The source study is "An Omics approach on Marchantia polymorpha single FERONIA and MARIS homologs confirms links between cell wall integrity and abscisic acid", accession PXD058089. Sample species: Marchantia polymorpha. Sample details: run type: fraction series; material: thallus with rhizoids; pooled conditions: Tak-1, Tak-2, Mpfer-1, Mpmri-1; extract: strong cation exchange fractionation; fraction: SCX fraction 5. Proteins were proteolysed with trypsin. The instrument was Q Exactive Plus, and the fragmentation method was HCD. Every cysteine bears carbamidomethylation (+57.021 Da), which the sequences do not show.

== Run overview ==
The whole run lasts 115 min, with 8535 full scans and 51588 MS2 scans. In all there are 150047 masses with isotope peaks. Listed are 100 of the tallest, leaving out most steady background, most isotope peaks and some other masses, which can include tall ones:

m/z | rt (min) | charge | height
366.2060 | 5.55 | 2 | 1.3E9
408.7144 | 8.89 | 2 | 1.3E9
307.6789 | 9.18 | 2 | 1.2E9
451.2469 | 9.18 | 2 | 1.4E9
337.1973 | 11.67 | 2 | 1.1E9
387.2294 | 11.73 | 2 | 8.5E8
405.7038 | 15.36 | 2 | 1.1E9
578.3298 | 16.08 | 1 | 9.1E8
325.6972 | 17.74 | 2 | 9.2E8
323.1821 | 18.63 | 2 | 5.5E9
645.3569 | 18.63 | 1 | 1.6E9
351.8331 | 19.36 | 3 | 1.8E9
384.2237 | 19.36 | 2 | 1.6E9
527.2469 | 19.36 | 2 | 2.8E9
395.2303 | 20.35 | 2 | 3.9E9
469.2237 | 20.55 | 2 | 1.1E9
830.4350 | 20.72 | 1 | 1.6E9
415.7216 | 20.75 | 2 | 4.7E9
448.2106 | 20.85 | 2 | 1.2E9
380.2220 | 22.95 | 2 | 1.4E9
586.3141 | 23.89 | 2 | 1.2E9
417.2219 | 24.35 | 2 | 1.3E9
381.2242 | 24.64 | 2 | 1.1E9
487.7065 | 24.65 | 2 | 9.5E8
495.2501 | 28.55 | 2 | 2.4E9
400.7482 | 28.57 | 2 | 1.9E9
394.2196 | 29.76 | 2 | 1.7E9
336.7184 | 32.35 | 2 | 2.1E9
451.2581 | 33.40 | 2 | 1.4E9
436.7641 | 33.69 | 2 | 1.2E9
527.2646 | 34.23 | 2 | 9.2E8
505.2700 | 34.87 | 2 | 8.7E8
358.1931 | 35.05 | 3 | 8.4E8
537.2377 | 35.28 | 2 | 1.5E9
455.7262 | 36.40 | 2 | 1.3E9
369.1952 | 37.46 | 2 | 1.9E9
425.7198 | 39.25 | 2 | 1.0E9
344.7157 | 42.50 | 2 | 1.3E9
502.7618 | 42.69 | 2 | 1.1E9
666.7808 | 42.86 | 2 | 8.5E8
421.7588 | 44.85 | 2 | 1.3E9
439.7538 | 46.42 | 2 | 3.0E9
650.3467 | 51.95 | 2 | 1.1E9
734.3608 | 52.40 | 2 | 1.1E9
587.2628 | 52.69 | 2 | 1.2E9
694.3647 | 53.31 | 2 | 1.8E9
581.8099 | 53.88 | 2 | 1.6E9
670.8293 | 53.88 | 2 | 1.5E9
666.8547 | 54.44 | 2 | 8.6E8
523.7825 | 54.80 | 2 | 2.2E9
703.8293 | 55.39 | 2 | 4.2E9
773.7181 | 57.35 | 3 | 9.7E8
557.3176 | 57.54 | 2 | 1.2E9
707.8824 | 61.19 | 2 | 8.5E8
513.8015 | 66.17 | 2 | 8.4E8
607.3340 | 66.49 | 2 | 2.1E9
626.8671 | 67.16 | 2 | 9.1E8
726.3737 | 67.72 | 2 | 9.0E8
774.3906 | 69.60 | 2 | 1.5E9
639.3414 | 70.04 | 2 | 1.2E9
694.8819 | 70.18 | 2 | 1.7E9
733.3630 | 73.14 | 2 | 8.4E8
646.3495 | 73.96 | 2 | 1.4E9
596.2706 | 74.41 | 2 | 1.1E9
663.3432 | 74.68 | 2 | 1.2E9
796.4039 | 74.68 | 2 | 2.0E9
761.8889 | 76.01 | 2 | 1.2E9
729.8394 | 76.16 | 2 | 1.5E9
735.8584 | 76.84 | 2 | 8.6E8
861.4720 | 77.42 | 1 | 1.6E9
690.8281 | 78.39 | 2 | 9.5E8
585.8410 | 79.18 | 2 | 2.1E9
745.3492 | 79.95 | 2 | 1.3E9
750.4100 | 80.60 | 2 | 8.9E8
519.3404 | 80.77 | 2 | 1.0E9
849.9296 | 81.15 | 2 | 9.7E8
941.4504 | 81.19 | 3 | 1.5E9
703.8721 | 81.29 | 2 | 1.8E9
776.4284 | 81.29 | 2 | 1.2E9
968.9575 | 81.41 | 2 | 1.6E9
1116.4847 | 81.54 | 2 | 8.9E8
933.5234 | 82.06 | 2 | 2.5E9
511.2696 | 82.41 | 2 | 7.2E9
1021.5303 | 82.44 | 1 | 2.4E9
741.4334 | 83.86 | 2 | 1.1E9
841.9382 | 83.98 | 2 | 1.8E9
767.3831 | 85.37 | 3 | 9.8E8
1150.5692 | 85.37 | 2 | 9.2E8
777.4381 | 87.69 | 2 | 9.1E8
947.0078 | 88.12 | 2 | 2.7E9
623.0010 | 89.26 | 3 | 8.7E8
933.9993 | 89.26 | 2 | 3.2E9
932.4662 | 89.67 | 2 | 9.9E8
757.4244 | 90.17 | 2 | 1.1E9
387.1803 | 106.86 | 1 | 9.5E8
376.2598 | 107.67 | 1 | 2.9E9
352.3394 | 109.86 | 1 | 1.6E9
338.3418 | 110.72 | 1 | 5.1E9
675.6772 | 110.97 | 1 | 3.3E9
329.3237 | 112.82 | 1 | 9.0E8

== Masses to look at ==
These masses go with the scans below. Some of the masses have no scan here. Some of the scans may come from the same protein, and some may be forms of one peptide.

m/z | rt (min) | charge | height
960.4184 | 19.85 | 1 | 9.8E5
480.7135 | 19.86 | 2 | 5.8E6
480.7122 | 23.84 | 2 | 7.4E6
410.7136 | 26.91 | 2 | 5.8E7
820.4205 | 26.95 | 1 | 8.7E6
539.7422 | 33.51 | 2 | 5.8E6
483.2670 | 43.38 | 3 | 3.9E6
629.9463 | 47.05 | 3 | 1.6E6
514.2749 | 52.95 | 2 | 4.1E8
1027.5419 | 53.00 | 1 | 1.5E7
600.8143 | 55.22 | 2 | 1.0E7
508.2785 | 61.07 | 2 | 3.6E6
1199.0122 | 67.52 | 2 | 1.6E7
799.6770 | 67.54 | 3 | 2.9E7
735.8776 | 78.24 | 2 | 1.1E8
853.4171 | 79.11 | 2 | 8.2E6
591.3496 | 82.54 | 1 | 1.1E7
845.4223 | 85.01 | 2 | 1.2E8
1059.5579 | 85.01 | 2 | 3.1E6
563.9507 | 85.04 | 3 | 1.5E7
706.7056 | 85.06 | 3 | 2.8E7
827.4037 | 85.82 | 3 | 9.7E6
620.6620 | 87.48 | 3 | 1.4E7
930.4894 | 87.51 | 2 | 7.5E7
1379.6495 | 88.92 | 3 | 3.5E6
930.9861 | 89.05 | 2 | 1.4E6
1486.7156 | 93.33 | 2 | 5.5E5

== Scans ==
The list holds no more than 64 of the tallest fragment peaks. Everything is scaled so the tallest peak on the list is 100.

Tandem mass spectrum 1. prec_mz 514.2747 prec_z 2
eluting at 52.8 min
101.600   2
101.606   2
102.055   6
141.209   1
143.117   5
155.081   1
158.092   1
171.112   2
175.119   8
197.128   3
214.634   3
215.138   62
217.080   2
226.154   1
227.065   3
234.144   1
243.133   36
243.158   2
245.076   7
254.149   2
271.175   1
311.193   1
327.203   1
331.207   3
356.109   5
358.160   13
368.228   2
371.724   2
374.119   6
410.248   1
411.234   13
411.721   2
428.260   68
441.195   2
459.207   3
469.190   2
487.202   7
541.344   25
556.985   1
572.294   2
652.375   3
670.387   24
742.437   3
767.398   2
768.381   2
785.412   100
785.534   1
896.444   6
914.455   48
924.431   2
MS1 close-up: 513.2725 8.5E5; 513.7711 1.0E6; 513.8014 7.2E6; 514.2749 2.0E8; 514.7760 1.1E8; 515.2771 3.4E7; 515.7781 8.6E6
Peptide call: IEDELPGVR - very high
Marked peaks: 102.055 -> Imm-E; 155.081 -> int(PG); 158.092 -> y1-NH3+; 175.119 -> y1+; 214.634 -> y4++; 215.138 -> a2+; 217.080 -> int(ED-CO); 227.065 -> int(ED-H2O); 243.133 -> b2+; 245.076 -> int(ED); 254.149 -> int(PGV); 271.175 -> y5++; 331.207 -> y3+; 356.109 -> int(EDE-H2O); 358.160 -> b3+; 374.119 -> int(EDE); 410.248 -> y4-H2O+; 411.234 -> y4-NH3+; 428.260 -> y4+; 459.207 -> a4+; 469.190 -> b4-H2O+; 487.202 -> b4+; 541.344 -> y5+; 652.375 -> y6-H2O+; 670.387 -> y6+; 767.398 -> y7-H2O+; 768.381 -> y7-NH3+; 785.412 -> y7+; 896.444 -> y8-H2O+; 914.455 -> y8+

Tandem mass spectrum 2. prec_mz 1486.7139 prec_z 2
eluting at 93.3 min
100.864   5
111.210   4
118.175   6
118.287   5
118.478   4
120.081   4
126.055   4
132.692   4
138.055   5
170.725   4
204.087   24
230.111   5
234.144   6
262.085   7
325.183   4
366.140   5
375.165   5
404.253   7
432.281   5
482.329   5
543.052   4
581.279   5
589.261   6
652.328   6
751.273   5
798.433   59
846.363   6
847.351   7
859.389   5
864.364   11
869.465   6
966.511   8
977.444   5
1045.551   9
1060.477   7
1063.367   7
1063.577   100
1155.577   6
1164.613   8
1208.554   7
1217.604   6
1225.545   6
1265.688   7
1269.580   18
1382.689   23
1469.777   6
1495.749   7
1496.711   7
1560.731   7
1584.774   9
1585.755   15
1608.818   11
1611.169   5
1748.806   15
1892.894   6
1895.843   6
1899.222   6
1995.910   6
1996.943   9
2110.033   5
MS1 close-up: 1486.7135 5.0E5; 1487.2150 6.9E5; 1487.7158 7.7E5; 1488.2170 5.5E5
Peptide call: IGSSNEEFLTFYGDFTTPPAPGPDTAIK - high
Marked peaks: 120.081 -> Imm-F; 432.281 -> y4+; 798.433 -> y8+; 846.363 -> b8-H2O+; 847.351 -> b8-NH3+; 864.364 -> b8+; 869.465 -> y9+; 966.511 -> y10+; 977.444 -> b9+; 1045.551 -> y11-H2O+; 1060.477 -> b10-H2O+; 1063.577 -> y11+; 1164.613 -> y12+; 1208.554 -> b11-NH3+; 1225.545 -> b11+; 1265.688 -> y13+; 1584.774 -> y16+

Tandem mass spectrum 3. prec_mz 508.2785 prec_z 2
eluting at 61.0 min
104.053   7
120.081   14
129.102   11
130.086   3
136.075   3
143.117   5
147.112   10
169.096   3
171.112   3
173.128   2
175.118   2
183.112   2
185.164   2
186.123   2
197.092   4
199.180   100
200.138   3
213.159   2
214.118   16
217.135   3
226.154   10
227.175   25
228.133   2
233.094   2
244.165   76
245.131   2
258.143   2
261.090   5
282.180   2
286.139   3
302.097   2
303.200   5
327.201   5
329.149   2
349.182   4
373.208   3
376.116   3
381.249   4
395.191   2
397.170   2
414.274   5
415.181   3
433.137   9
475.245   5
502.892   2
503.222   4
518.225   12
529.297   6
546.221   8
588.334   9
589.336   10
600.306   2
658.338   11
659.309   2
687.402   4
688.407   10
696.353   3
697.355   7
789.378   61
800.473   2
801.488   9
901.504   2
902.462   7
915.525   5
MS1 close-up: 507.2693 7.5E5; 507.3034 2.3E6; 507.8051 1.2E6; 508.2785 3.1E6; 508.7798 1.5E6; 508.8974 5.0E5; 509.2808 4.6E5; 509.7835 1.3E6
Peptide call: LIMEDGIPK - very high
Marked peaks: 104.053 -> Imm-M; 129.102 -> y1-H2O+; 130.086 -> y1-NH3+; 143.117 -> int(GI-CO); 147.112 -> y1+; 171.112 -> int(GI); 199.180 -> a2+; 217.135 -> int(IM-CO); 226.154 -> y2-H2O+; 227.175 -> b2+; 233.094 -> int(ME-CO); 244.165 -> y2+; 245.131 -> int(IM); 261.090 -> int(ME); 286.139 -> int(DGI); 302.097 -> int(EDG); 376.116 -> int(MED); 395.191 -> y7++; 414.274 -> y4+; 415.181 -> int(EDGI); 433.137 -> int(MEDG); 529.297 -> y5+; 658.338 -> y6+; 659.309 -> b6+; 789.378 -> y7+; 902.462 -> y8+
Probable second peptide in the scan: VNLVIGDGVK [z=2] - 214.118 -> b2+; 303.200 -> y3+; 327.201 -> b3+; 588.334 -> y6+; 687.402 -> y7+

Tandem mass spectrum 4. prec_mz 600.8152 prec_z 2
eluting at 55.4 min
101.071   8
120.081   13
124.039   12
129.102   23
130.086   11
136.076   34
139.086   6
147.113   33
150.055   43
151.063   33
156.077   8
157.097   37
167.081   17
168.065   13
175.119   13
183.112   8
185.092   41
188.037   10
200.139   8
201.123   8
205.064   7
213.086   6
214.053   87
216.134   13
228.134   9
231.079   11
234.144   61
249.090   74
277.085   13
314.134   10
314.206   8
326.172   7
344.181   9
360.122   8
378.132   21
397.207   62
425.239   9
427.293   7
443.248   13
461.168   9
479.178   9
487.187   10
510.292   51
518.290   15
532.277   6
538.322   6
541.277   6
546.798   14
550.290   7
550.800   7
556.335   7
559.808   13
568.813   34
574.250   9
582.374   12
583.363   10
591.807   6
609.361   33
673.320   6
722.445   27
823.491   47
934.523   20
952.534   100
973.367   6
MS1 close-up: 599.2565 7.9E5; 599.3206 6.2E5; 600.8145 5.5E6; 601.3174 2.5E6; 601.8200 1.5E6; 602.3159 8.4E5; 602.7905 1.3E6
Peptide call: TM[Oxidation]ETLVLYSK - very high
Marked peaks: 129.102 -> y1-H2O+; 130.086 -> y1-NH3+; 136.076 -> Imm-Y; 147.113 -> y1+; 185.092 -> b2-CH4SO+; 216.134 -> y2-H2O+; 231.079 -> b2-H2O+; 234.144 -> y2+; 249.090 -> b2+; 277.085 -> int(M[Oxidation]E); 314.134 -> b3-CH4SO+; 314.206 -> int(TLV); 326.172 -> int(ETL-H2O); 344.181 -> int(ETL); 360.122 -> b3-H2O+; 378.132 -> b3+; 397.207 -> y3+; 427.293 -> int(TLVL); 443.248 -> int(ETLV); 461.168 -> b4-H2O+; 479.178 -> b4+; 510.292 -> y4+; 518.290 -> y9-CH4SO++; 541.277 -> y9-H2O++; 550.290 -> y9++; 568.813 -> p-CH4SO++; 574.250 -> b5-H2O+; 591.807 -> p-H2O++; 609.361 -> y5+; 673.320 -> b6-H2O+; 722.445 -> y6+; 823.491 -> y7+; 934.523 -> y8-H2O+; 952.534 -> y8+

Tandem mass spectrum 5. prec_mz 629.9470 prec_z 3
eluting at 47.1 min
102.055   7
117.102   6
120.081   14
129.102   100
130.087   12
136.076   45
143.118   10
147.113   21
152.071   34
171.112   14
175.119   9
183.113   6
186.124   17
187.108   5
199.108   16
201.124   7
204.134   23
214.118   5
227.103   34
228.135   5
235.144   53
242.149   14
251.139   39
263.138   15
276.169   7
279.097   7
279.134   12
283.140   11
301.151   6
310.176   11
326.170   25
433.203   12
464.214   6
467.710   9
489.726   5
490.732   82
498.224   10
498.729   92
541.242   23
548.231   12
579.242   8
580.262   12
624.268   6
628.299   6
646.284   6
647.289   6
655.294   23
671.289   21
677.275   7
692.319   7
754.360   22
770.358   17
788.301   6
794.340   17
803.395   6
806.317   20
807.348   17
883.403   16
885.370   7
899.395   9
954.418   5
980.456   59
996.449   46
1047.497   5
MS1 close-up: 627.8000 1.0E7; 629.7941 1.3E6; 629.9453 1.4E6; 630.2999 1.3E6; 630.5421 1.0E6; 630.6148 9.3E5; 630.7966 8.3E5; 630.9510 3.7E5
Peptide call: DGKYDLDFKEEN[Deamidated]NDGK - high; or DGKYDLDFKEENN[Deamidated]DGK - very low
Marked peaks (first sequence): 102.055 -> Imm-E; 120.081 -> Imm-F; 129.102 -> y1-H2O+; 130.087 -> y1-NH3+; 136.076 -> Imm-Y; 147.113 -> y1+; 186.124 -> y2-H2O+; 187.108 -> y2-NH3+; 204.134 -> y2+; 283.140 -> b3-H2O+; 301.151 -> b3+; 433.203 -> y4+; 464.214 -> b4+; 467.710 -> y8++; 541.242 -> y9++; 548.231 -> y5+; 579.242 -> b5+; 624.268 -> p-NH3+++; 655.294 -> y11++; 677.275 -> y6+; 692.319 -> b6+; 788.301 -> y7-H2O+; 794.340 -> y13++; 806.317 -> y7+; 807.348 -> b7+; 954.418 -> b8+

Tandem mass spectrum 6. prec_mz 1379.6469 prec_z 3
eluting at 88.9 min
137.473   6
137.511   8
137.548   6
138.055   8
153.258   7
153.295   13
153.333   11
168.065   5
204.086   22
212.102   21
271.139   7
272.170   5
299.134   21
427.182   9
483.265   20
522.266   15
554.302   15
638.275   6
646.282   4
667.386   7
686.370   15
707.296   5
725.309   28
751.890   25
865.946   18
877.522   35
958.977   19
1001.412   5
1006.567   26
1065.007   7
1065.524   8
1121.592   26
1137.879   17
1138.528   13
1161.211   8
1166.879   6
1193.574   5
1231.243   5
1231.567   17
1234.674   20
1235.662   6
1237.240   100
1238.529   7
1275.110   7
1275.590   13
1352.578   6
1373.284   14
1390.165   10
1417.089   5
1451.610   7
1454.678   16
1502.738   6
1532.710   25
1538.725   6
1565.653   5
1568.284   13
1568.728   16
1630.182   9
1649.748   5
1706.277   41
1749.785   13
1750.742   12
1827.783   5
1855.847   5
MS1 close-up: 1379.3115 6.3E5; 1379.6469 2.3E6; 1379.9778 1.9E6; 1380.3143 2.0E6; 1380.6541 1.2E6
Peptide call: QSLDPNSPYAGVETEYTRPDADLDMHLDEPILAPNPR - high
Marked peaks: 212.102 -> int(PN); 272.170 -> y2+; 299.134 -> int(PNS); 427.182 -> b4-NH3+; 483.265 -> y4+; 554.302 -> y5+; 638.275 -> b6-NH3+; 667.386 -> y6+; 686.370 -> y12++; 725.309 -> b7-NH3+; 751.890 -> y13++; 865.946 -> y15++; 877.522 -> y8+; 958.977 -> y17++; 1006.567 -> y9+; 1065.007 -> y19++; 1121.592 -> y10+; 1234.674 -> y11+; 1275.110 -> y22++; 1390.165 -> y24++; 1454.678 -> y25++

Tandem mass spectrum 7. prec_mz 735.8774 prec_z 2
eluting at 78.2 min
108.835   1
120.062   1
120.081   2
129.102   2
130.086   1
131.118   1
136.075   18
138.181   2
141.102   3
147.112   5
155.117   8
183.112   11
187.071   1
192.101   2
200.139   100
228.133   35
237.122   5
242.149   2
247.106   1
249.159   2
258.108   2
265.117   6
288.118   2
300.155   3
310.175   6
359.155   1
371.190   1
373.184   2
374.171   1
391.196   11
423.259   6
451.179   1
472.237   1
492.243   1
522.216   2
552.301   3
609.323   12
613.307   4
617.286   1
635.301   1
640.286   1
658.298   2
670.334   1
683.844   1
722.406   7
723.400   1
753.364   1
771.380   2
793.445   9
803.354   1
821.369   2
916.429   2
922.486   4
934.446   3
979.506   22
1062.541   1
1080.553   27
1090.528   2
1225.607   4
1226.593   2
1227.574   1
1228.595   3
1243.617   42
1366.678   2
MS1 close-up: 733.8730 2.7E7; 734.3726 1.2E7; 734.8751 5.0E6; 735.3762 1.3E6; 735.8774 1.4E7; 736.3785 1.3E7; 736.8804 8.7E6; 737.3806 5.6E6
Peptide call: NIYTGEALGELYK - very high
Marked peaks: 129.102 -> y1-H2O+; 130.086 -> y1-NH3+; 136.075 -> Imm-Y; 147.112 -> y1+; 187.071 -> int(GE); 200.139 -> a2+; 228.133 -> b2+; 237.122 -> int(YT-CO); 242.149 -> int(ALG); 247.106 -> int(YT-H2O); 258.108 -> int(GEA); 265.117 -> int(YT); 288.118 -> int(TGE); 300.155 -> int(LGE); 310.175 -> y2+; 359.155 -> int(TGEA); 371.190 -> int(GEAL); 373.184 -> b3-H2O+; 374.171 -> b3-NH3+; 391.196 -> b3+; 423.259 -> y3+; 451.179 -> int(YTGE); 492.243 -> b4+; 552.301 -> y4+; 609.323 -> y5+; 613.307 -> y11-H2O++; 670.334 -> y12-NH3++; 722.406 -> y6+; 793.445 -> y7+; 922.486 -> y8+; 979.506 -> y9+; 1062.541 -> y10-H2O+; 1080.553 -> y10+; 1225.607 -> y11-H2O+; 1226.593 -> y11-NH3+; 1243.617 -> y11+

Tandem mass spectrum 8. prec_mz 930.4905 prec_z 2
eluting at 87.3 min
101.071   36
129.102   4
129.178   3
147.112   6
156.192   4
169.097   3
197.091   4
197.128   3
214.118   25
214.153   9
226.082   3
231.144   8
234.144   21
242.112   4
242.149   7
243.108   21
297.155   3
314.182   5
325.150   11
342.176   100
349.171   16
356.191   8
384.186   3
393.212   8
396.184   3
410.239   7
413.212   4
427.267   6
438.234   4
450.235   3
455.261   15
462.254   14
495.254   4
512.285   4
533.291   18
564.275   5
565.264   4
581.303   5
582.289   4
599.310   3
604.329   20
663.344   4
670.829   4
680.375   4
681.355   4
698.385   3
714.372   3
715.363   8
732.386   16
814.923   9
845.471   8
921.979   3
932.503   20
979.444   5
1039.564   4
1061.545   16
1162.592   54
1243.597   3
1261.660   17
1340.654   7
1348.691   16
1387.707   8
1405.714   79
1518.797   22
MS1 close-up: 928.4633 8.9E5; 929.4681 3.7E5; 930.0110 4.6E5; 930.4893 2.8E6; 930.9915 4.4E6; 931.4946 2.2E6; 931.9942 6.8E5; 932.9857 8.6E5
Peptide call: VNQIGSVTESIQAALDSK - very high
Marked peaks: 101.071 -> Imm-Q; 129.102 -> y1-H2O+; 147.112 -> y1+; 197.091 -> b2-NH3+; 214.118 -> b2+; 214.153 -> int(QI-CO); 234.144 -> y2+; 242.149 -> int(QI); 243.108 -> int(NQ); 314.182 -> a3+; 325.150 -> b3-NH3+; 342.176 -> b3+; 349.171 -> y3+; 356.191 -> int(NQI); 413.212 -> int(NQIG); 427.267 -> a4+; 438.234 -> b4-NH3+; 455.261 -> b4+; 462.254 -> y4+; 495.254 -> b5-NH3+; 512.285 -> b5+; 533.291 -> y5+; 581.303 -> b6-H2O+; 582.289 -> b6-NH3+; 599.310 -> b6+; 604.329 -> y6+; 680.375 -> b7-H2O+; 681.355 -> b7-NH3+; 698.385 -> b7+; 714.372 -> y7-H2O+; 715.363 -> y7-NH3+; 732.386 -> y7+; 814.923 -> y16-H2O++; 845.471 -> y8+; 921.979 -> p-NH3++; 932.503 -> y9+; 1061.545 -> y10+; 1162.592 -> y11+; 1261.660 -> y12+; 1348.691 -> y13+; 1387.707 -> y14-H2O+; 1405.714 -> y14+; 1518.797 -> y15+

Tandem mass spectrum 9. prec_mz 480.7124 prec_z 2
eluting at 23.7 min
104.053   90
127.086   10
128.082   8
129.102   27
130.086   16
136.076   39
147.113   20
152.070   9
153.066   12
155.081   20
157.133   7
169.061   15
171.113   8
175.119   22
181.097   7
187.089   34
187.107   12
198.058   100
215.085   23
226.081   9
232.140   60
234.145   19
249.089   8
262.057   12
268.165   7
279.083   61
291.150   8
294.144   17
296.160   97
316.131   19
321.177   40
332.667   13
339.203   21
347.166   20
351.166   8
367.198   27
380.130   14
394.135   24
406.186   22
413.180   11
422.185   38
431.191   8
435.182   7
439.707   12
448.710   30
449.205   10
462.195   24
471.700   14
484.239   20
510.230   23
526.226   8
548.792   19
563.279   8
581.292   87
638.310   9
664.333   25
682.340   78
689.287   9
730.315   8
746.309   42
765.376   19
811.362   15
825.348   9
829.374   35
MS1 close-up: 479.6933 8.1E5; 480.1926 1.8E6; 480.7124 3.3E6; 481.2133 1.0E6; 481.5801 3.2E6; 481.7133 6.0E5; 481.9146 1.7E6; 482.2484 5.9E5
Peptide call: MM[Oxidation]TPYSSK - very high
Marked peaks: 104.053 -> Imm-M; 129.102 -> y1-H2O+; 130.086 -> y1-NH3+; 136.076 -> Imm-Y; 147.113 -> y1+; 215.085 -> b2-CH4SO+; 234.145 -> y2+; 249.089 -> int(M[Oxidation]T); 279.083 -> b2+; 291.150 -> y5++; 316.131 -> b3-CH4SO+; 321.177 -> y3+; 332.667 -> y6-H2O++; 380.130 -> b3+; 406.186 -> y7-H2O++; 448.710 -> p-CH4SO++; 449.205 -> int(TPYS); 484.239 -> y4+; 563.279 -> y5-H2O+; 581.292 -> y5+; 664.333 -> y6-H2O+; 682.340 -> y6+; 765.376 -> y7-CH4SO+; 811.362 -> y7-H2O+; 829.374 -> y7+

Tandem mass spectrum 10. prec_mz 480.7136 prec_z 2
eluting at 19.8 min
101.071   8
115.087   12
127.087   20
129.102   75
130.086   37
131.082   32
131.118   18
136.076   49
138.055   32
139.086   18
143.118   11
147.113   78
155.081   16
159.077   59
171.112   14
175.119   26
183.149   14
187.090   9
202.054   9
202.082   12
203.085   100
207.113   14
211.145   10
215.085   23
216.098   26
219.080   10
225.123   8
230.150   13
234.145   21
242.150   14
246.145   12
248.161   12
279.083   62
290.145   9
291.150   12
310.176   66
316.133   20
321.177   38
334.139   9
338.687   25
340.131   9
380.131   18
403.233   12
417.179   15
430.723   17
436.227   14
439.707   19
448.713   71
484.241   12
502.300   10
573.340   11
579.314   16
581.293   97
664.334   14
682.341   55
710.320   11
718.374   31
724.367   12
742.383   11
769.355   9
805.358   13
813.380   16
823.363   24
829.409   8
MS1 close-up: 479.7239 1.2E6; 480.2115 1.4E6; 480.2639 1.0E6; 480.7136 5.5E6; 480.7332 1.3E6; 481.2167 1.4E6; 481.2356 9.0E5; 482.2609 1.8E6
Same precursor as scan 9, but 4 min earlier. A modification may sit on another residue here, which would move the fragments between the two sites. Shared peaks include scan 9's b3+, y1+, y2+, y3+, y4+, y5+, y5++ and y6+.
Peptide call: M[Oxidation]MTPYSSK - high; or MM[Oxidation]TPYSSK - very low
Marked peaks (first sequence): 129.102 -> y1-H2O+; 130.086 -> y1-NH3+; 136.076 -> Imm-Y; 147.113 -> y1+; 215.085 -> b2-CH4SO+; 234.145 -> y2+; 279.083 -> b2+; 291.150 -> y5++; 316.133 -> b3-CH4SO+; 321.177 -> y3+; 380.131 -> b3+; 448.713 -> p-CH4SO++; 484.241 -> y4+; 581.293 -> y5+; 664.334 -> y6-H2O+; 682.341 -> y6+; 813.380 -> y7+

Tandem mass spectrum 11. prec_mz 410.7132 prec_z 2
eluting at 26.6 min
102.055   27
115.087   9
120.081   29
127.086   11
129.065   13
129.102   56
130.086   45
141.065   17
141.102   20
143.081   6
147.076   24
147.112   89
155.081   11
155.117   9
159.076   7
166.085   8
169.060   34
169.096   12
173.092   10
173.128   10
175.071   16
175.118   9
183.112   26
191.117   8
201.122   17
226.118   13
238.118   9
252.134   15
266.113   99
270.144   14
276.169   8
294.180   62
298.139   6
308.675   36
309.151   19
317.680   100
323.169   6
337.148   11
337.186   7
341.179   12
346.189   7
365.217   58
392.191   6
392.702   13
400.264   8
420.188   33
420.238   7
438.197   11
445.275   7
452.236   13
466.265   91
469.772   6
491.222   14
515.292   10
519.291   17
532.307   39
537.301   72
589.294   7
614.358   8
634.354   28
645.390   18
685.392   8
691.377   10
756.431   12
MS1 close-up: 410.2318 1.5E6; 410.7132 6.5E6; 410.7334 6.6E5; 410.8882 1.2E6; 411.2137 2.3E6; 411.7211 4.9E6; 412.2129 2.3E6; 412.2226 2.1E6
Peptide call: EGPATAFK - very high
Marked peaks: 102.055 -> a1+; 120.081 -> Imm-F; 127.086 -> int(GP-CO); 129.102 -> y1-H2O+; 130.086 -> y1-NH3+; 141.102 -> int(PA-CO); 147.112 -> y1+; 155.081 -> int(GP); 159.076 -> a2+; 169.060 -> b2-H2O+; 169.096 -> int(PA); 173.092 -> int(AT); 226.118 -> int(GPA); 252.134 -> int(PAT-H2O); 266.113 -> b3-H2O+; 270.144 -> int(PAT); 276.169 -> y2-H2O+; 294.180 -> y2+; 308.675 -> y6-H2O++; 317.680 -> y6++; 337.148 -> b4-H2O+; 337.186 -> y7-H2O++; 341.179 -> int(PATA); 346.189 -> y7++; 365.217 -> y3+; 438.197 -> b5-H2O+; 466.265 -> y4+; 519.291 -> y5-H2O+; 537.301 -> y5+; 634.354 -> y6+; 691.377 -> y7+

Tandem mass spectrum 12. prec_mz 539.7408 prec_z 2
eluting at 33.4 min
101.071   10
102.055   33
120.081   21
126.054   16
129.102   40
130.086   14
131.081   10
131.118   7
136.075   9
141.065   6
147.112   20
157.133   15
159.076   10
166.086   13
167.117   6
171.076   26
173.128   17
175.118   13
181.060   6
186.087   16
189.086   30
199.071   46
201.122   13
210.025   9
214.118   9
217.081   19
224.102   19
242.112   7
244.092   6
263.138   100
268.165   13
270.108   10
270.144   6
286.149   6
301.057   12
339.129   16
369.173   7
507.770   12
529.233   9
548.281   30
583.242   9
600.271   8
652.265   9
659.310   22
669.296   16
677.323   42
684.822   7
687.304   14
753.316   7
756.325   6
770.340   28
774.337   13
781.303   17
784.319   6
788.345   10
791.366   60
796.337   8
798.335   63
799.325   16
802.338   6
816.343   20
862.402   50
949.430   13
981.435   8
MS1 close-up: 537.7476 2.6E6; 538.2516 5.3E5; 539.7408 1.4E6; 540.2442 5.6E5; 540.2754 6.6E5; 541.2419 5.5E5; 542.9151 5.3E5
Peptide call: ESANEREPF - high
Marked peaks: 102.055 -> a1+; 120.081 -> Imm-F; 131.081 -> int(SA-CO); 141.065 -> int(SA-H2O); 159.076 -> int(SA); 166.086 -> y1+; 186.087 -> int(AN); 189.086 -> a2+; 199.071 -> b2-H2O+; 217.081 -> b2+; 244.092 -> int(NE); 263.138 -> y2+; 270.108 -> b3-H2O+; 286.149 -> int(ER); 529.233 -> int(NERE); 548.281 -> y4+; 659.310 -> y5-H2O+; 669.296 -> b6-H2O+; 677.323 -> y5+; 687.304 -> b6+; 774.337 -> y6-NH3+; 788.345 -> a7+; 791.366 -> y6+; 798.335 -> b7-H2O+; 799.325 -> b7-NH3+; 816.343 -> b7+; 862.402 -> y7+; 949.430 -> y8+

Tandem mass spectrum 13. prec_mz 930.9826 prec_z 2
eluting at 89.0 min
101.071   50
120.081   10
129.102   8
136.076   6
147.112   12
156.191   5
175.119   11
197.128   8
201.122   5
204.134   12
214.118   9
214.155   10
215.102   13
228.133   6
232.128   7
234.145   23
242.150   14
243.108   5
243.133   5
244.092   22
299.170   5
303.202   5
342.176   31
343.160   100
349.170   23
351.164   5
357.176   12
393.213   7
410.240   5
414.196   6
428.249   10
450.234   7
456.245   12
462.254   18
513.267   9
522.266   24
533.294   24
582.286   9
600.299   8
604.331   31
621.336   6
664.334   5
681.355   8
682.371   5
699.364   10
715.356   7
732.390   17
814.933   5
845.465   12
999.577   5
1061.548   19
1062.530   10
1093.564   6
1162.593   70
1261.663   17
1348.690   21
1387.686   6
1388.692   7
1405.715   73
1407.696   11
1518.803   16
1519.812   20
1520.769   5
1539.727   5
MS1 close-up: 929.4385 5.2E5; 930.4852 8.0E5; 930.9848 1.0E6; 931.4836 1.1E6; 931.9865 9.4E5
Compared with scan 8, this peptide measures about 0.98 Da heavier. Shared peaks include that scan's y7+, y8+, y10+, y11+, y12+, y13+, y14+ and y15+. Moved by the same mass: scan 8's b2+ to 215.102, b3+ to 343.160, b4+ to 456.245, b5+ to 513.267, b6+ to 600.299.
Peptide call: VN[Deamidated]QIGSVTESIQAALDSK - high; or VNQ[Deamidated]IGSVTESIQAALDSK - very low
Marked peaks (first sequence): 101.071 -> Imm-Q; 129.102 -> y1-H2O+; 147.112 -> y1+; 201.122 -> int(VT); 214.155 -> int(QI-CO); 215.102 -> b2+; 234.145 -> y2+; 242.150 -> int(QI); 244.092 -> int(N[Deamidated]Q); 299.170 -> int(QIG); 343.160 -> b3+; 349.170 -> y3+; 357.176 -> int(N[Deamidated]QI); 414.196 -> int(N[Deamidated]QIG); 428.249 -> a4+; 456.245 -> b4+; 462.254 -> y4+; 513.267 -> b5+; 522.266 -> y10-H2O++; 533.294 -> y5+; 582.286 -> b6-H2O+; 600.299 -> b6+; 604.331 -> y6+; 681.355 -> b7-H2O+; 699.364 -> b7+; 715.356 -> y7-NH3+; 732.390 -> y7+; 814.933 -> y16-H2O++; 845.465 -> y8+; 1061.548 -> y10+; 1162.593 -> y11+; 1261.663 -> y12+; 1348.690 -> y13+; 1387.686 -> y14-H2O+; 1388.692 -> y14-NH3+; 1405.715 -> y14+; 1518.803 -> y15+; 1519.812 -> y15+ iso1

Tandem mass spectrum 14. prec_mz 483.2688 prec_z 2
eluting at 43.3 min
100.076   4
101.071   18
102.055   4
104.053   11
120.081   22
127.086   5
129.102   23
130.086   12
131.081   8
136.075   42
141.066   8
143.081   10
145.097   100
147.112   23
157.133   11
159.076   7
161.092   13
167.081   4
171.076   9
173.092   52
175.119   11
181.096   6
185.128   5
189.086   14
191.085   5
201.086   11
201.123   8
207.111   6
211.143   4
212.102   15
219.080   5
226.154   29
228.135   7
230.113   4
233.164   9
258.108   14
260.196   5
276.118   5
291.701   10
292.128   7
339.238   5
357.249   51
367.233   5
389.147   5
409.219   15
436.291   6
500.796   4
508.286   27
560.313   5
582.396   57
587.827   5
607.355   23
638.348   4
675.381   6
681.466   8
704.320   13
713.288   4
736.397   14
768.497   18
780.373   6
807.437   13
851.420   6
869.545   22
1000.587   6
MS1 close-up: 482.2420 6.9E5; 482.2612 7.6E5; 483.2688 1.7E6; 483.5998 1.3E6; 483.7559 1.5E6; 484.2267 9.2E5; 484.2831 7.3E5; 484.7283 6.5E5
Peptide call: not identified
Part of the spectrum fits: GTAEVVFSR [z=2] - 159.076 -> b2+; 175.119 -> y1+; 230.113 -> b3+; 409.219 -> y3+; 508.286 -> y4+; 607.355 -> y5+; 736.397 -> y6+; 807.437 -> y7+

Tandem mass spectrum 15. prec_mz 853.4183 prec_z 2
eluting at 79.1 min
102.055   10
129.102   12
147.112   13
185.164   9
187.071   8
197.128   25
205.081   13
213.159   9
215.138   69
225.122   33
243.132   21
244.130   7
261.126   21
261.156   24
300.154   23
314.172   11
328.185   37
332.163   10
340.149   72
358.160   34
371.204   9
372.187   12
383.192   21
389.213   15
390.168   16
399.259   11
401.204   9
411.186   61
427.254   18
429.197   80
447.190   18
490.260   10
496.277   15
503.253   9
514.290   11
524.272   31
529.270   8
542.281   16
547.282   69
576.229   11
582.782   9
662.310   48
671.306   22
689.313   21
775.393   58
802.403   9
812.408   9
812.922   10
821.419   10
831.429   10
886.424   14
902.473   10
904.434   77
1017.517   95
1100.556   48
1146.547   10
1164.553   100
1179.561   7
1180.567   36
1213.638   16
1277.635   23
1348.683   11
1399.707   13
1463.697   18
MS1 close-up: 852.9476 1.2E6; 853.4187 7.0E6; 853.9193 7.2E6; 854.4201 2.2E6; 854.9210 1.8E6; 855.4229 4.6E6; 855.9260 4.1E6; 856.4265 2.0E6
Peptide call: EIDAIM[Oxidation]LELDGTQNK - very high
Marked peaks: 102.055 -> a1+; 129.102 -> y1-H2O+; 147.112 -> y1+; 187.071 -> int(DA); 215.138 -> a2+; 225.122 -> b2-H2O+; 243.132 -> b2+; 244.130 -> y2-NH3+; 261.126 -> int(IM[Oxidation]); 261.156 -> y2+; 300.154 -> int(IDA); 332.163 -> int(AIM[Oxidation]); 340.149 -> b3-H2O+; 358.160 -> b3+; 371.204 -> y3-H2O+; 372.187 -> y3-NH3+; 389.213 -> y3+; 390.168 -> int(M[Oxidation]LE); 401.204 -> a4+; 411.186 -> b4-H2O+; 429.197 -> b4+; 447.190 -> int(DAIM[Oxidation]); 490.260 -> y4+; 503.253 -> int(IM[Oxidation]LE); 524.272 -> b5-H2O+; 529.270 -> y5-H2O+; 542.281 -> b5+; 547.282 -> y5+; 582.782 -> y10++; 662.310 -> y6+; 671.306 -> b6-H2O+; 689.313 -> b6+; 775.393 -> y7+; 802.403 -> b7+; 821.419 -> p-CH4SO++; 886.424 -> y8-H2O+; 904.434 -> y8+; 1017.517 -> y9+; 1100.556 -> y10-CH4SO+; 1146.547 -> y10-H2O+; 1164.553 -> y10+; 1213.638 -> y11-CH4SO+; 1277.635 -> y11+; 1348.683 -> y12+; 1399.707 -> y13-CH4SO+; 1463.697 -> y13+

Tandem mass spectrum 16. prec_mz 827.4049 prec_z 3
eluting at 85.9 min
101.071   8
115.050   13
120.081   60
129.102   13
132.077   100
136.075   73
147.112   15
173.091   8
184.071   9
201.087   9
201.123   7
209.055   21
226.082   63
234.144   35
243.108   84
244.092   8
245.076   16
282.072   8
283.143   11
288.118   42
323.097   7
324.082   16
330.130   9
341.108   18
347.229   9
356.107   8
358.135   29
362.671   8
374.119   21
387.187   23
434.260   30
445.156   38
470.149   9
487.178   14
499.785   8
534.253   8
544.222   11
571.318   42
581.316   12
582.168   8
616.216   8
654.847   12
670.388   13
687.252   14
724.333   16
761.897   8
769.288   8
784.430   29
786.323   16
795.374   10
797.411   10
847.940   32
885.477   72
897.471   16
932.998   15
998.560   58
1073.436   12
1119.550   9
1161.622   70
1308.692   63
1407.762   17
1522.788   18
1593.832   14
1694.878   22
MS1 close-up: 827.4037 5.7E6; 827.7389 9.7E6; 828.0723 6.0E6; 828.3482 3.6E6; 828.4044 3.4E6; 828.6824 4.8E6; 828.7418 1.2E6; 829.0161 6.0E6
Peptide call: NQDEEAVTADVFYLTNVHSISK - very high
Marked peaks: 101.071 -> Imm-Q; 120.081 -> Imm-F; 129.102 -> y1-H2O+; 136.075 -> Imm-Y; 147.112 -> y1+; 173.091 -> int(TA); 201.087 -> int(EA); 201.123 -> int(VT); 226.082 -> b2-NH3+; 234.144 -> y2+; 243.108 -> b2+; 244.092 -> int(QD); 245.076 -> int(DE); 288.118 -> int(TAD); 330.130 -> int(EEA); 341.108 -> b3-NH3+; 347.229 -> y3+; 356.107 -> int(DEE-H2O); 358.135 -> b3+; 374.119 -> int(DEE); 387.187 -> int(VTAD); 434.260 -> y4+; 445.156 -> int(DEEA); 470.149 -> b4-NH3+; 487.178 -> b4+; 499.785 -> y9++; 571.318 -> y5+; 581.316 -> y10++; 616.216 -> b5+; 654.847 -> y11++; 670.388 -> y6+; 687.252 -> b6+; 761.897 -> y13++; 784.430 -> y7+; 786.323 -> b7+; 797.411 -> y14++; 847.940 -> y15++; 885.477 -> y8+; 897.471 -> y16++; 932.998 -> y17++; 998.560 -> y9+; 1073.436 -> b10+; 1119.550 -> y20++; 1161.622 -> y10+; 1308.692 -> y11+; 1407.762 -> y12+; 1522.788 -> y13+; 1593.832 -> y14+; 1694.878 -> y15+

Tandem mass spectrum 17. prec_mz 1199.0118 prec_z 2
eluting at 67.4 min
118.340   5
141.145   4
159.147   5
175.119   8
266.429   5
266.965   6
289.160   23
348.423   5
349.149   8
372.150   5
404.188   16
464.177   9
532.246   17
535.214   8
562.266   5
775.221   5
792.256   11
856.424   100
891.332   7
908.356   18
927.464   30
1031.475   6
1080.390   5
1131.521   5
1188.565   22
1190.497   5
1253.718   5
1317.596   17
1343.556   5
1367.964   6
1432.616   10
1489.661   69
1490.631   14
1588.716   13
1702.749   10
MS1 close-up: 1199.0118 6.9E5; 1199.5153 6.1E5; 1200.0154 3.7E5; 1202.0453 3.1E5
Peptide call: YGQDACNVGDEGGFAPNIQDNR - very high
Marked peaks: 175.119 -> y1+; 289.160 -> y2+; 349.149 -> b3+; 372.150 -> int(GQDA); 404.188 -> y3+; 464.177 -> b4+; 532.246 -> y4+; 535.214 -> b5+; 792.256 -> b7-NH3+; 856.424 -> y7+; 891.332 -> b8-NH3+; 908.356 -> b8+; 927.464 -> y8+; 1080.390 -> b10+; 1188.565 -> y11+; 1190.497 -> p-NH3++; 1317.596 -> y12+; 1489.661 -> y14+; 1588.716 -> y15+; 1702.749 -> y16+

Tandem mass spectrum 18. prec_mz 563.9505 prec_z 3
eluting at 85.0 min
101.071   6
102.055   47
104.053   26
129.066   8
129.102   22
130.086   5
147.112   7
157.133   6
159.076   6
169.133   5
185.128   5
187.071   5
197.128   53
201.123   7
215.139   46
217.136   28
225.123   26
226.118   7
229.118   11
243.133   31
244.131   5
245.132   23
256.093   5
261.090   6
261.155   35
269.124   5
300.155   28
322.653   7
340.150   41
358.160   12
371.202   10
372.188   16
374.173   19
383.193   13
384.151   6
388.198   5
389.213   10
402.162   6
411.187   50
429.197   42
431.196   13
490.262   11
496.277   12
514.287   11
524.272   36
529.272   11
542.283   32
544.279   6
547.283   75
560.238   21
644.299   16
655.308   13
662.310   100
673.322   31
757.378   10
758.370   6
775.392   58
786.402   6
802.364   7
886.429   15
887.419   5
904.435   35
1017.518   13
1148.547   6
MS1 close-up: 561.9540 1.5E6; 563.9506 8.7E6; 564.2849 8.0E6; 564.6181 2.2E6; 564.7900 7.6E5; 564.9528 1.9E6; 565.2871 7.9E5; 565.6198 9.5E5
Against scan 15, this peptide measures about 15.99 Da lighter. Recurring here: that scan's y2+, y3+, y4+, y5+, y6+, y7+, y8+ and y9+. Shifted by that mass: that scan's b6+ to 673.322, b7+ to 786.402, y10+ to 1148.547.
Peptide call: EIDAIMLELDGTQNK - very high
Marked peaks: 101.071 -> Imm-Q; 102.055 -> a1+; 104.053 -> Imm-M; 129.102 -> y1-H2O+; 130.086 -> y1-NH3+; 147.112 -> y1+; 157.133 -> int(AI-CO); 159.076 -> int(GT); 185.128 -> int(AI); 187.071 -> int(DA); 201.123 -> int(ID-CO); 215.139 -> a2+; 217.136 -> int(IM-CO); 225.123 -> b2-H2O+; 229.118 -> int(ID); 243.133 -> b2+; 244.131 -> y2-NH3+; 245.132 -> int(IM); 261.155 -> y2+; 300.155 -> int(IDA); 322.653 -> y6-H2O++; 340.150 -> b3-H2O+; 358.160 -> b3+; 371.202 -> y3-H2O+; 372.188 -> y3-NH3+; 374.173 -> int(MLE); 388.198 -> y7++; 389.213 -> y3+; 402.162 -> int(DGTQ); 411.187 -> b4-H2O+; 429.197 -> b4+; 431.196 -> int(DAIM); 490.262 -> y4+; 514.287 -> a5+; 524.272 -> b5-H2O+; 529.272 -> y5-H2O+; 542.283 -> b5+; 547.283 -> y5+; 644.299 -> y6-H2O+; 655.308 -> b6-H2O+; 662.310 -> y6+; 673.322 -> b6+; 757.378 -> y7-H2O+; 758.370 -> y7-NH3+; 775.392 -> y7+; 786.402 -> b7+; 886.429 -> y8-H2O+; 904.435 -> y8+; 1017.518 -> y9+; 1148.547 -> y10+

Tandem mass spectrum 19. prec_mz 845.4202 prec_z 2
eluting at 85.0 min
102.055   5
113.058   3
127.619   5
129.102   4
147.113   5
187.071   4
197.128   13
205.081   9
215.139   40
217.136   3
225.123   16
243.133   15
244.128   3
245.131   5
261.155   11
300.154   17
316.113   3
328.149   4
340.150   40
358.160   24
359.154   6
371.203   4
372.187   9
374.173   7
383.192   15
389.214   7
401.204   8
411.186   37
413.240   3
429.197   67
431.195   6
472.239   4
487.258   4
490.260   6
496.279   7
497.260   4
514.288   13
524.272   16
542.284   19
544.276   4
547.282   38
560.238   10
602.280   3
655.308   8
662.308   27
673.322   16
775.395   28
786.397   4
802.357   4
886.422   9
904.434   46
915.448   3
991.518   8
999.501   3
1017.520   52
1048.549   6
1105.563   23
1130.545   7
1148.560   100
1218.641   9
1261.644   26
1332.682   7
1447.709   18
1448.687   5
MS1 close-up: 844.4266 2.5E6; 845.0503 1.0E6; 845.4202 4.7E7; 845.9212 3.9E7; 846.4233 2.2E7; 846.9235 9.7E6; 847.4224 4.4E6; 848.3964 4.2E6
The same neutral mass as scan 18, at another charge and at about the same time. Recurring here: scan 18's y3+, y4+, y5+, y6+, y7+, y8+, y9+ and y10+.
Peptide call: EIDAIMLELDGTQNK - very high
Marked peaks: 102.055 -> a1+; 129.102 -> y1-H2O+; 147.113 -> y1+; 187.071 -> int(DA); 215.139 -> a2+; 217.136 -> int(IM-CO); 225.123 -> b2-H2O+; 243.133 -> b2+; 244.128 -> y2-NH3+; 245.131 -> int(IM); 261.155 -> y2+; 300.154 -> int(IDA); 340.150 -> b3-H2O+; 358.160 -> b3+; 371.203 -> y3-H2O+; 372.187 -> y3-NH3+; 374.173 -> int(MLE); 389.214 -> y3+; 401.204 -> a4+; 411.186 -> b4-H2O+; 413.240 -> int(IDAI); 429.197 -> b4+; 431.195 -> int(DAIM); 487.258 -> int(IMLE); 490.260 -> y4+; 514.288 -> a5+; 524.272 -> b5-H2O+; 542.284 -> b5+; 547.282 -> y5+; 655.308 -> b6-H2O+; 662.308 -> y6+; 673.322 -> b6+; 775.395 -> y7+; 886.422 -> y8-H2O+; 904.434 -> y8+; 915.448 -> b8+; 999.501 -> y9-H2O+; 1017.520 -> y9+; 1130.545 -> y10-H2O+; 1148.560 -> y10+; 1261.644 -> y11+; 1332.682 -> y12+; 1447.709 -> y13+
Probable second peptide in the scan: DSVGLLGGPTYDVALGR [z=2] - 359.154 -> b4+; 472.239 -> b5+; 991.518 -> y9+; 1105.563 -> y11+; 1218.641 -> y12+

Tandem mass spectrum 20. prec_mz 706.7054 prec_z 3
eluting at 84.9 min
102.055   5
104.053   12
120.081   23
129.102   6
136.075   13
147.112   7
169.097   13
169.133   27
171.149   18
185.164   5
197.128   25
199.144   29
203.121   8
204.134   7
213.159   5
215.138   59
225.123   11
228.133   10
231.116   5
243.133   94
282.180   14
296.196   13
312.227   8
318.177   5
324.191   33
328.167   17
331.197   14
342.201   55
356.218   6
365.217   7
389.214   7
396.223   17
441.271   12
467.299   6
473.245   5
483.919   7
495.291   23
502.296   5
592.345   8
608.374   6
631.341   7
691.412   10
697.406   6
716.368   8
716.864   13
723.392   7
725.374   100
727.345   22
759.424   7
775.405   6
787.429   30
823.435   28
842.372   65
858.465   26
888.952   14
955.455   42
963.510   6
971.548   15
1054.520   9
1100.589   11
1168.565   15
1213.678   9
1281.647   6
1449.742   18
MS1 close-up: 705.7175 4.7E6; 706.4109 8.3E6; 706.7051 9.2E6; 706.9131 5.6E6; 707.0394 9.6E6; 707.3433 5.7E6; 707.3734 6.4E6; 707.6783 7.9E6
Peptide call: ELVMPVPALNVIN[Deamidated]GGSHAGNK - very high
Marked peaks: 102.055 -> a1+; 104.053 -> Imm-M; 129.102 -> y1-H2O+; 147.112 -> y1+; 169.097 -> int(PA); 169.133 -> int(PV-CO); 185.164 -> int(LV-CO); 197.128 -> int(PV); 203.121 -> int(VM-CO); 213.159 -> int(LV); 215.138 -> a2+; 225.123 -> b2-H2O+; 228.133 -> int(LN); 231.116 -> int(VM); 243.133 -> b2+; 282.180 -> int(PAL); 318.177 -> y3+; 324.191 -> b3-H2O+; 328.167 -> int(VMP); 342.201 -> b3+; 365.217 -> int(PVPA); 389.214 -> y4+; 396.223 -> int(PALN); 473.245 -> b4+; 495.291 -> int(PALNV); 592.345 -> int(PVPALN); 608.374 -> int(PALNVI); 716.368 -> y15-H2O++; 716.864 -> y15-NH3++; 725.374 -> y15++; 727.345 -> y8+; 823.435 -> y17++; 842.372 -> y9+; 888.952 -> y18++; 955.455 -> y10+; 1054.520 -> y11+; 1168.565 -> y12+; 1281.647 -> y13+; 1449.742 -> y15+

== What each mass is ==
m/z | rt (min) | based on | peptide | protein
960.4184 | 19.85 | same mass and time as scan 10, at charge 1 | M[Oxidation]MTPYSSK (site uncertain) | Purple acid phosphatase (A0AAF6BY87)
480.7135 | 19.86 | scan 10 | M[Oxidation]MTPYSSK (site uncertain) | Purple acid phosphatase (A0AAF6BY87)
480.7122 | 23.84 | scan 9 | MM[Oxidation]TPYSSK | Purple acid phosphatase (A0AAF6BY87)
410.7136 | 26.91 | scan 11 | EGPATAFK | Purple acid phosphatase (A0AAF6BY87)
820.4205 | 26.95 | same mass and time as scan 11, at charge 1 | EGPATAFK | Purple acid phosphatase (A0AAF6BY87)
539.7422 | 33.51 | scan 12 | ESANEREPF | Purple acid phosphatase (A0AAF6BY87)
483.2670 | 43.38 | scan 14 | no label | -
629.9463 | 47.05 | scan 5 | DGKYDLDFKEEN[Deamidated]NDGK (site uncertain) | phosphopyruvate hydratase (A0A176VEL9)
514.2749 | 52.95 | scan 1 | IEDELPGVR | phosphopyruvate hydratase (A0A176VEL9)
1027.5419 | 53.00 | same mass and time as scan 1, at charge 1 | IEDELPGVR | phosphopyruvate hydratase (A0A176VEL9)
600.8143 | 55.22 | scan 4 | TM[Oxidation]ETLVLYSK | Purple acid phosphatase (A0AAF6BY87)
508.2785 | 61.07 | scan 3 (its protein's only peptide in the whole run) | LIMEDGIPK | Plastid division protein PDV2 (A0AAF6AS30) (rests on one peptide)
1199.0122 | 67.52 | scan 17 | YGQDACNVGDEGGFAPNIQDNR | phosphopyruvate hydratase (A0A176VEL9)
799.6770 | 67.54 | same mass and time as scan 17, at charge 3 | YGQDACNVGDEGGFAPNIQDNR | phosphopyruvate hydratase (A0A176VEL9)
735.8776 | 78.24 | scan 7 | NIYTGEALGELYK | phosphopyruvate hydratase (A0A176VEL9)
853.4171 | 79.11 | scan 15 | EIDAIM[Oxidation]LELDGTQNK | phosphopyruvate hydratase (A0A176VEL9)
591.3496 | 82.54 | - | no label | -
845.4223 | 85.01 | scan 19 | EIDAIMLELDGTQNK | phosphopyruvate hydratase (A0A176VEL9)
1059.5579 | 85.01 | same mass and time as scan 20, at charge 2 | ELVMPVPALNVIN[Deamidated]GGSHAGNK | phosphopyruvate hydratase (A0A176VEL9)
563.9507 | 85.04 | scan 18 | EIDAIMLELDGTQNK | phosphopyruvate hydratase (A0A176VEL9)
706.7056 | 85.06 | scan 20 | ELVMPVPALNVIN[Deamidated]GGSHAGNK | phosphopyruvate hydratase (A0A176VEL9)
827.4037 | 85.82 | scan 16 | NQDEEAVTADVFYLTNVHSISK | Purple acid phosphatase (A0AAF6BY87)
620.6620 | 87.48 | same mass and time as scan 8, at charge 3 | VNQIGSVTESIQAALDSK | phosphopyruvate hydratase (A0A176VEL9)
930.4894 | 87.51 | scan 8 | VNQIGSVTESIQAALDSK | phosphopyruvate hydratase (A0A176VEL9)
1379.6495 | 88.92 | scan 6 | QSLDPNSPYAGVETEYTRPDADLDMHLDEPILAPNPR | Purple acid phosphatase (A0AAF6BY87)
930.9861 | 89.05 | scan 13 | VN[Deamidated]QIGSVTESIQAALDSK (site uncertain) | phosphopyruvate hydratase (A0A176VEL9)
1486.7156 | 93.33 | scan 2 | IGSSNEEFLTFYGDFTTPPAPGPDTAIK | Purple acid phosphatase (A0AAF6BY87)

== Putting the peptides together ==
- Scans 1, 5, 7, 8, 13, 15, 17, 18, 19 and 20: 7 peptides of phosphopyruvate hydratase (AXG93_2839s1230, A0A176VEL9). These scans cover residues 136-150, 189-209, 247-268, 302-330, 393-410 and 462-470 of its 479 residues.
- Scans 2, 4, 6, 9, 10, 11, 12 and 16: 7 peptides of Purple acid phosphatase (Mp_7g10860, A0AAF6BY87). These scans cover residues 25-61, 88-97, 142-169, 219-226, 242-250, 389-396 and 431-452 of its 486 residues.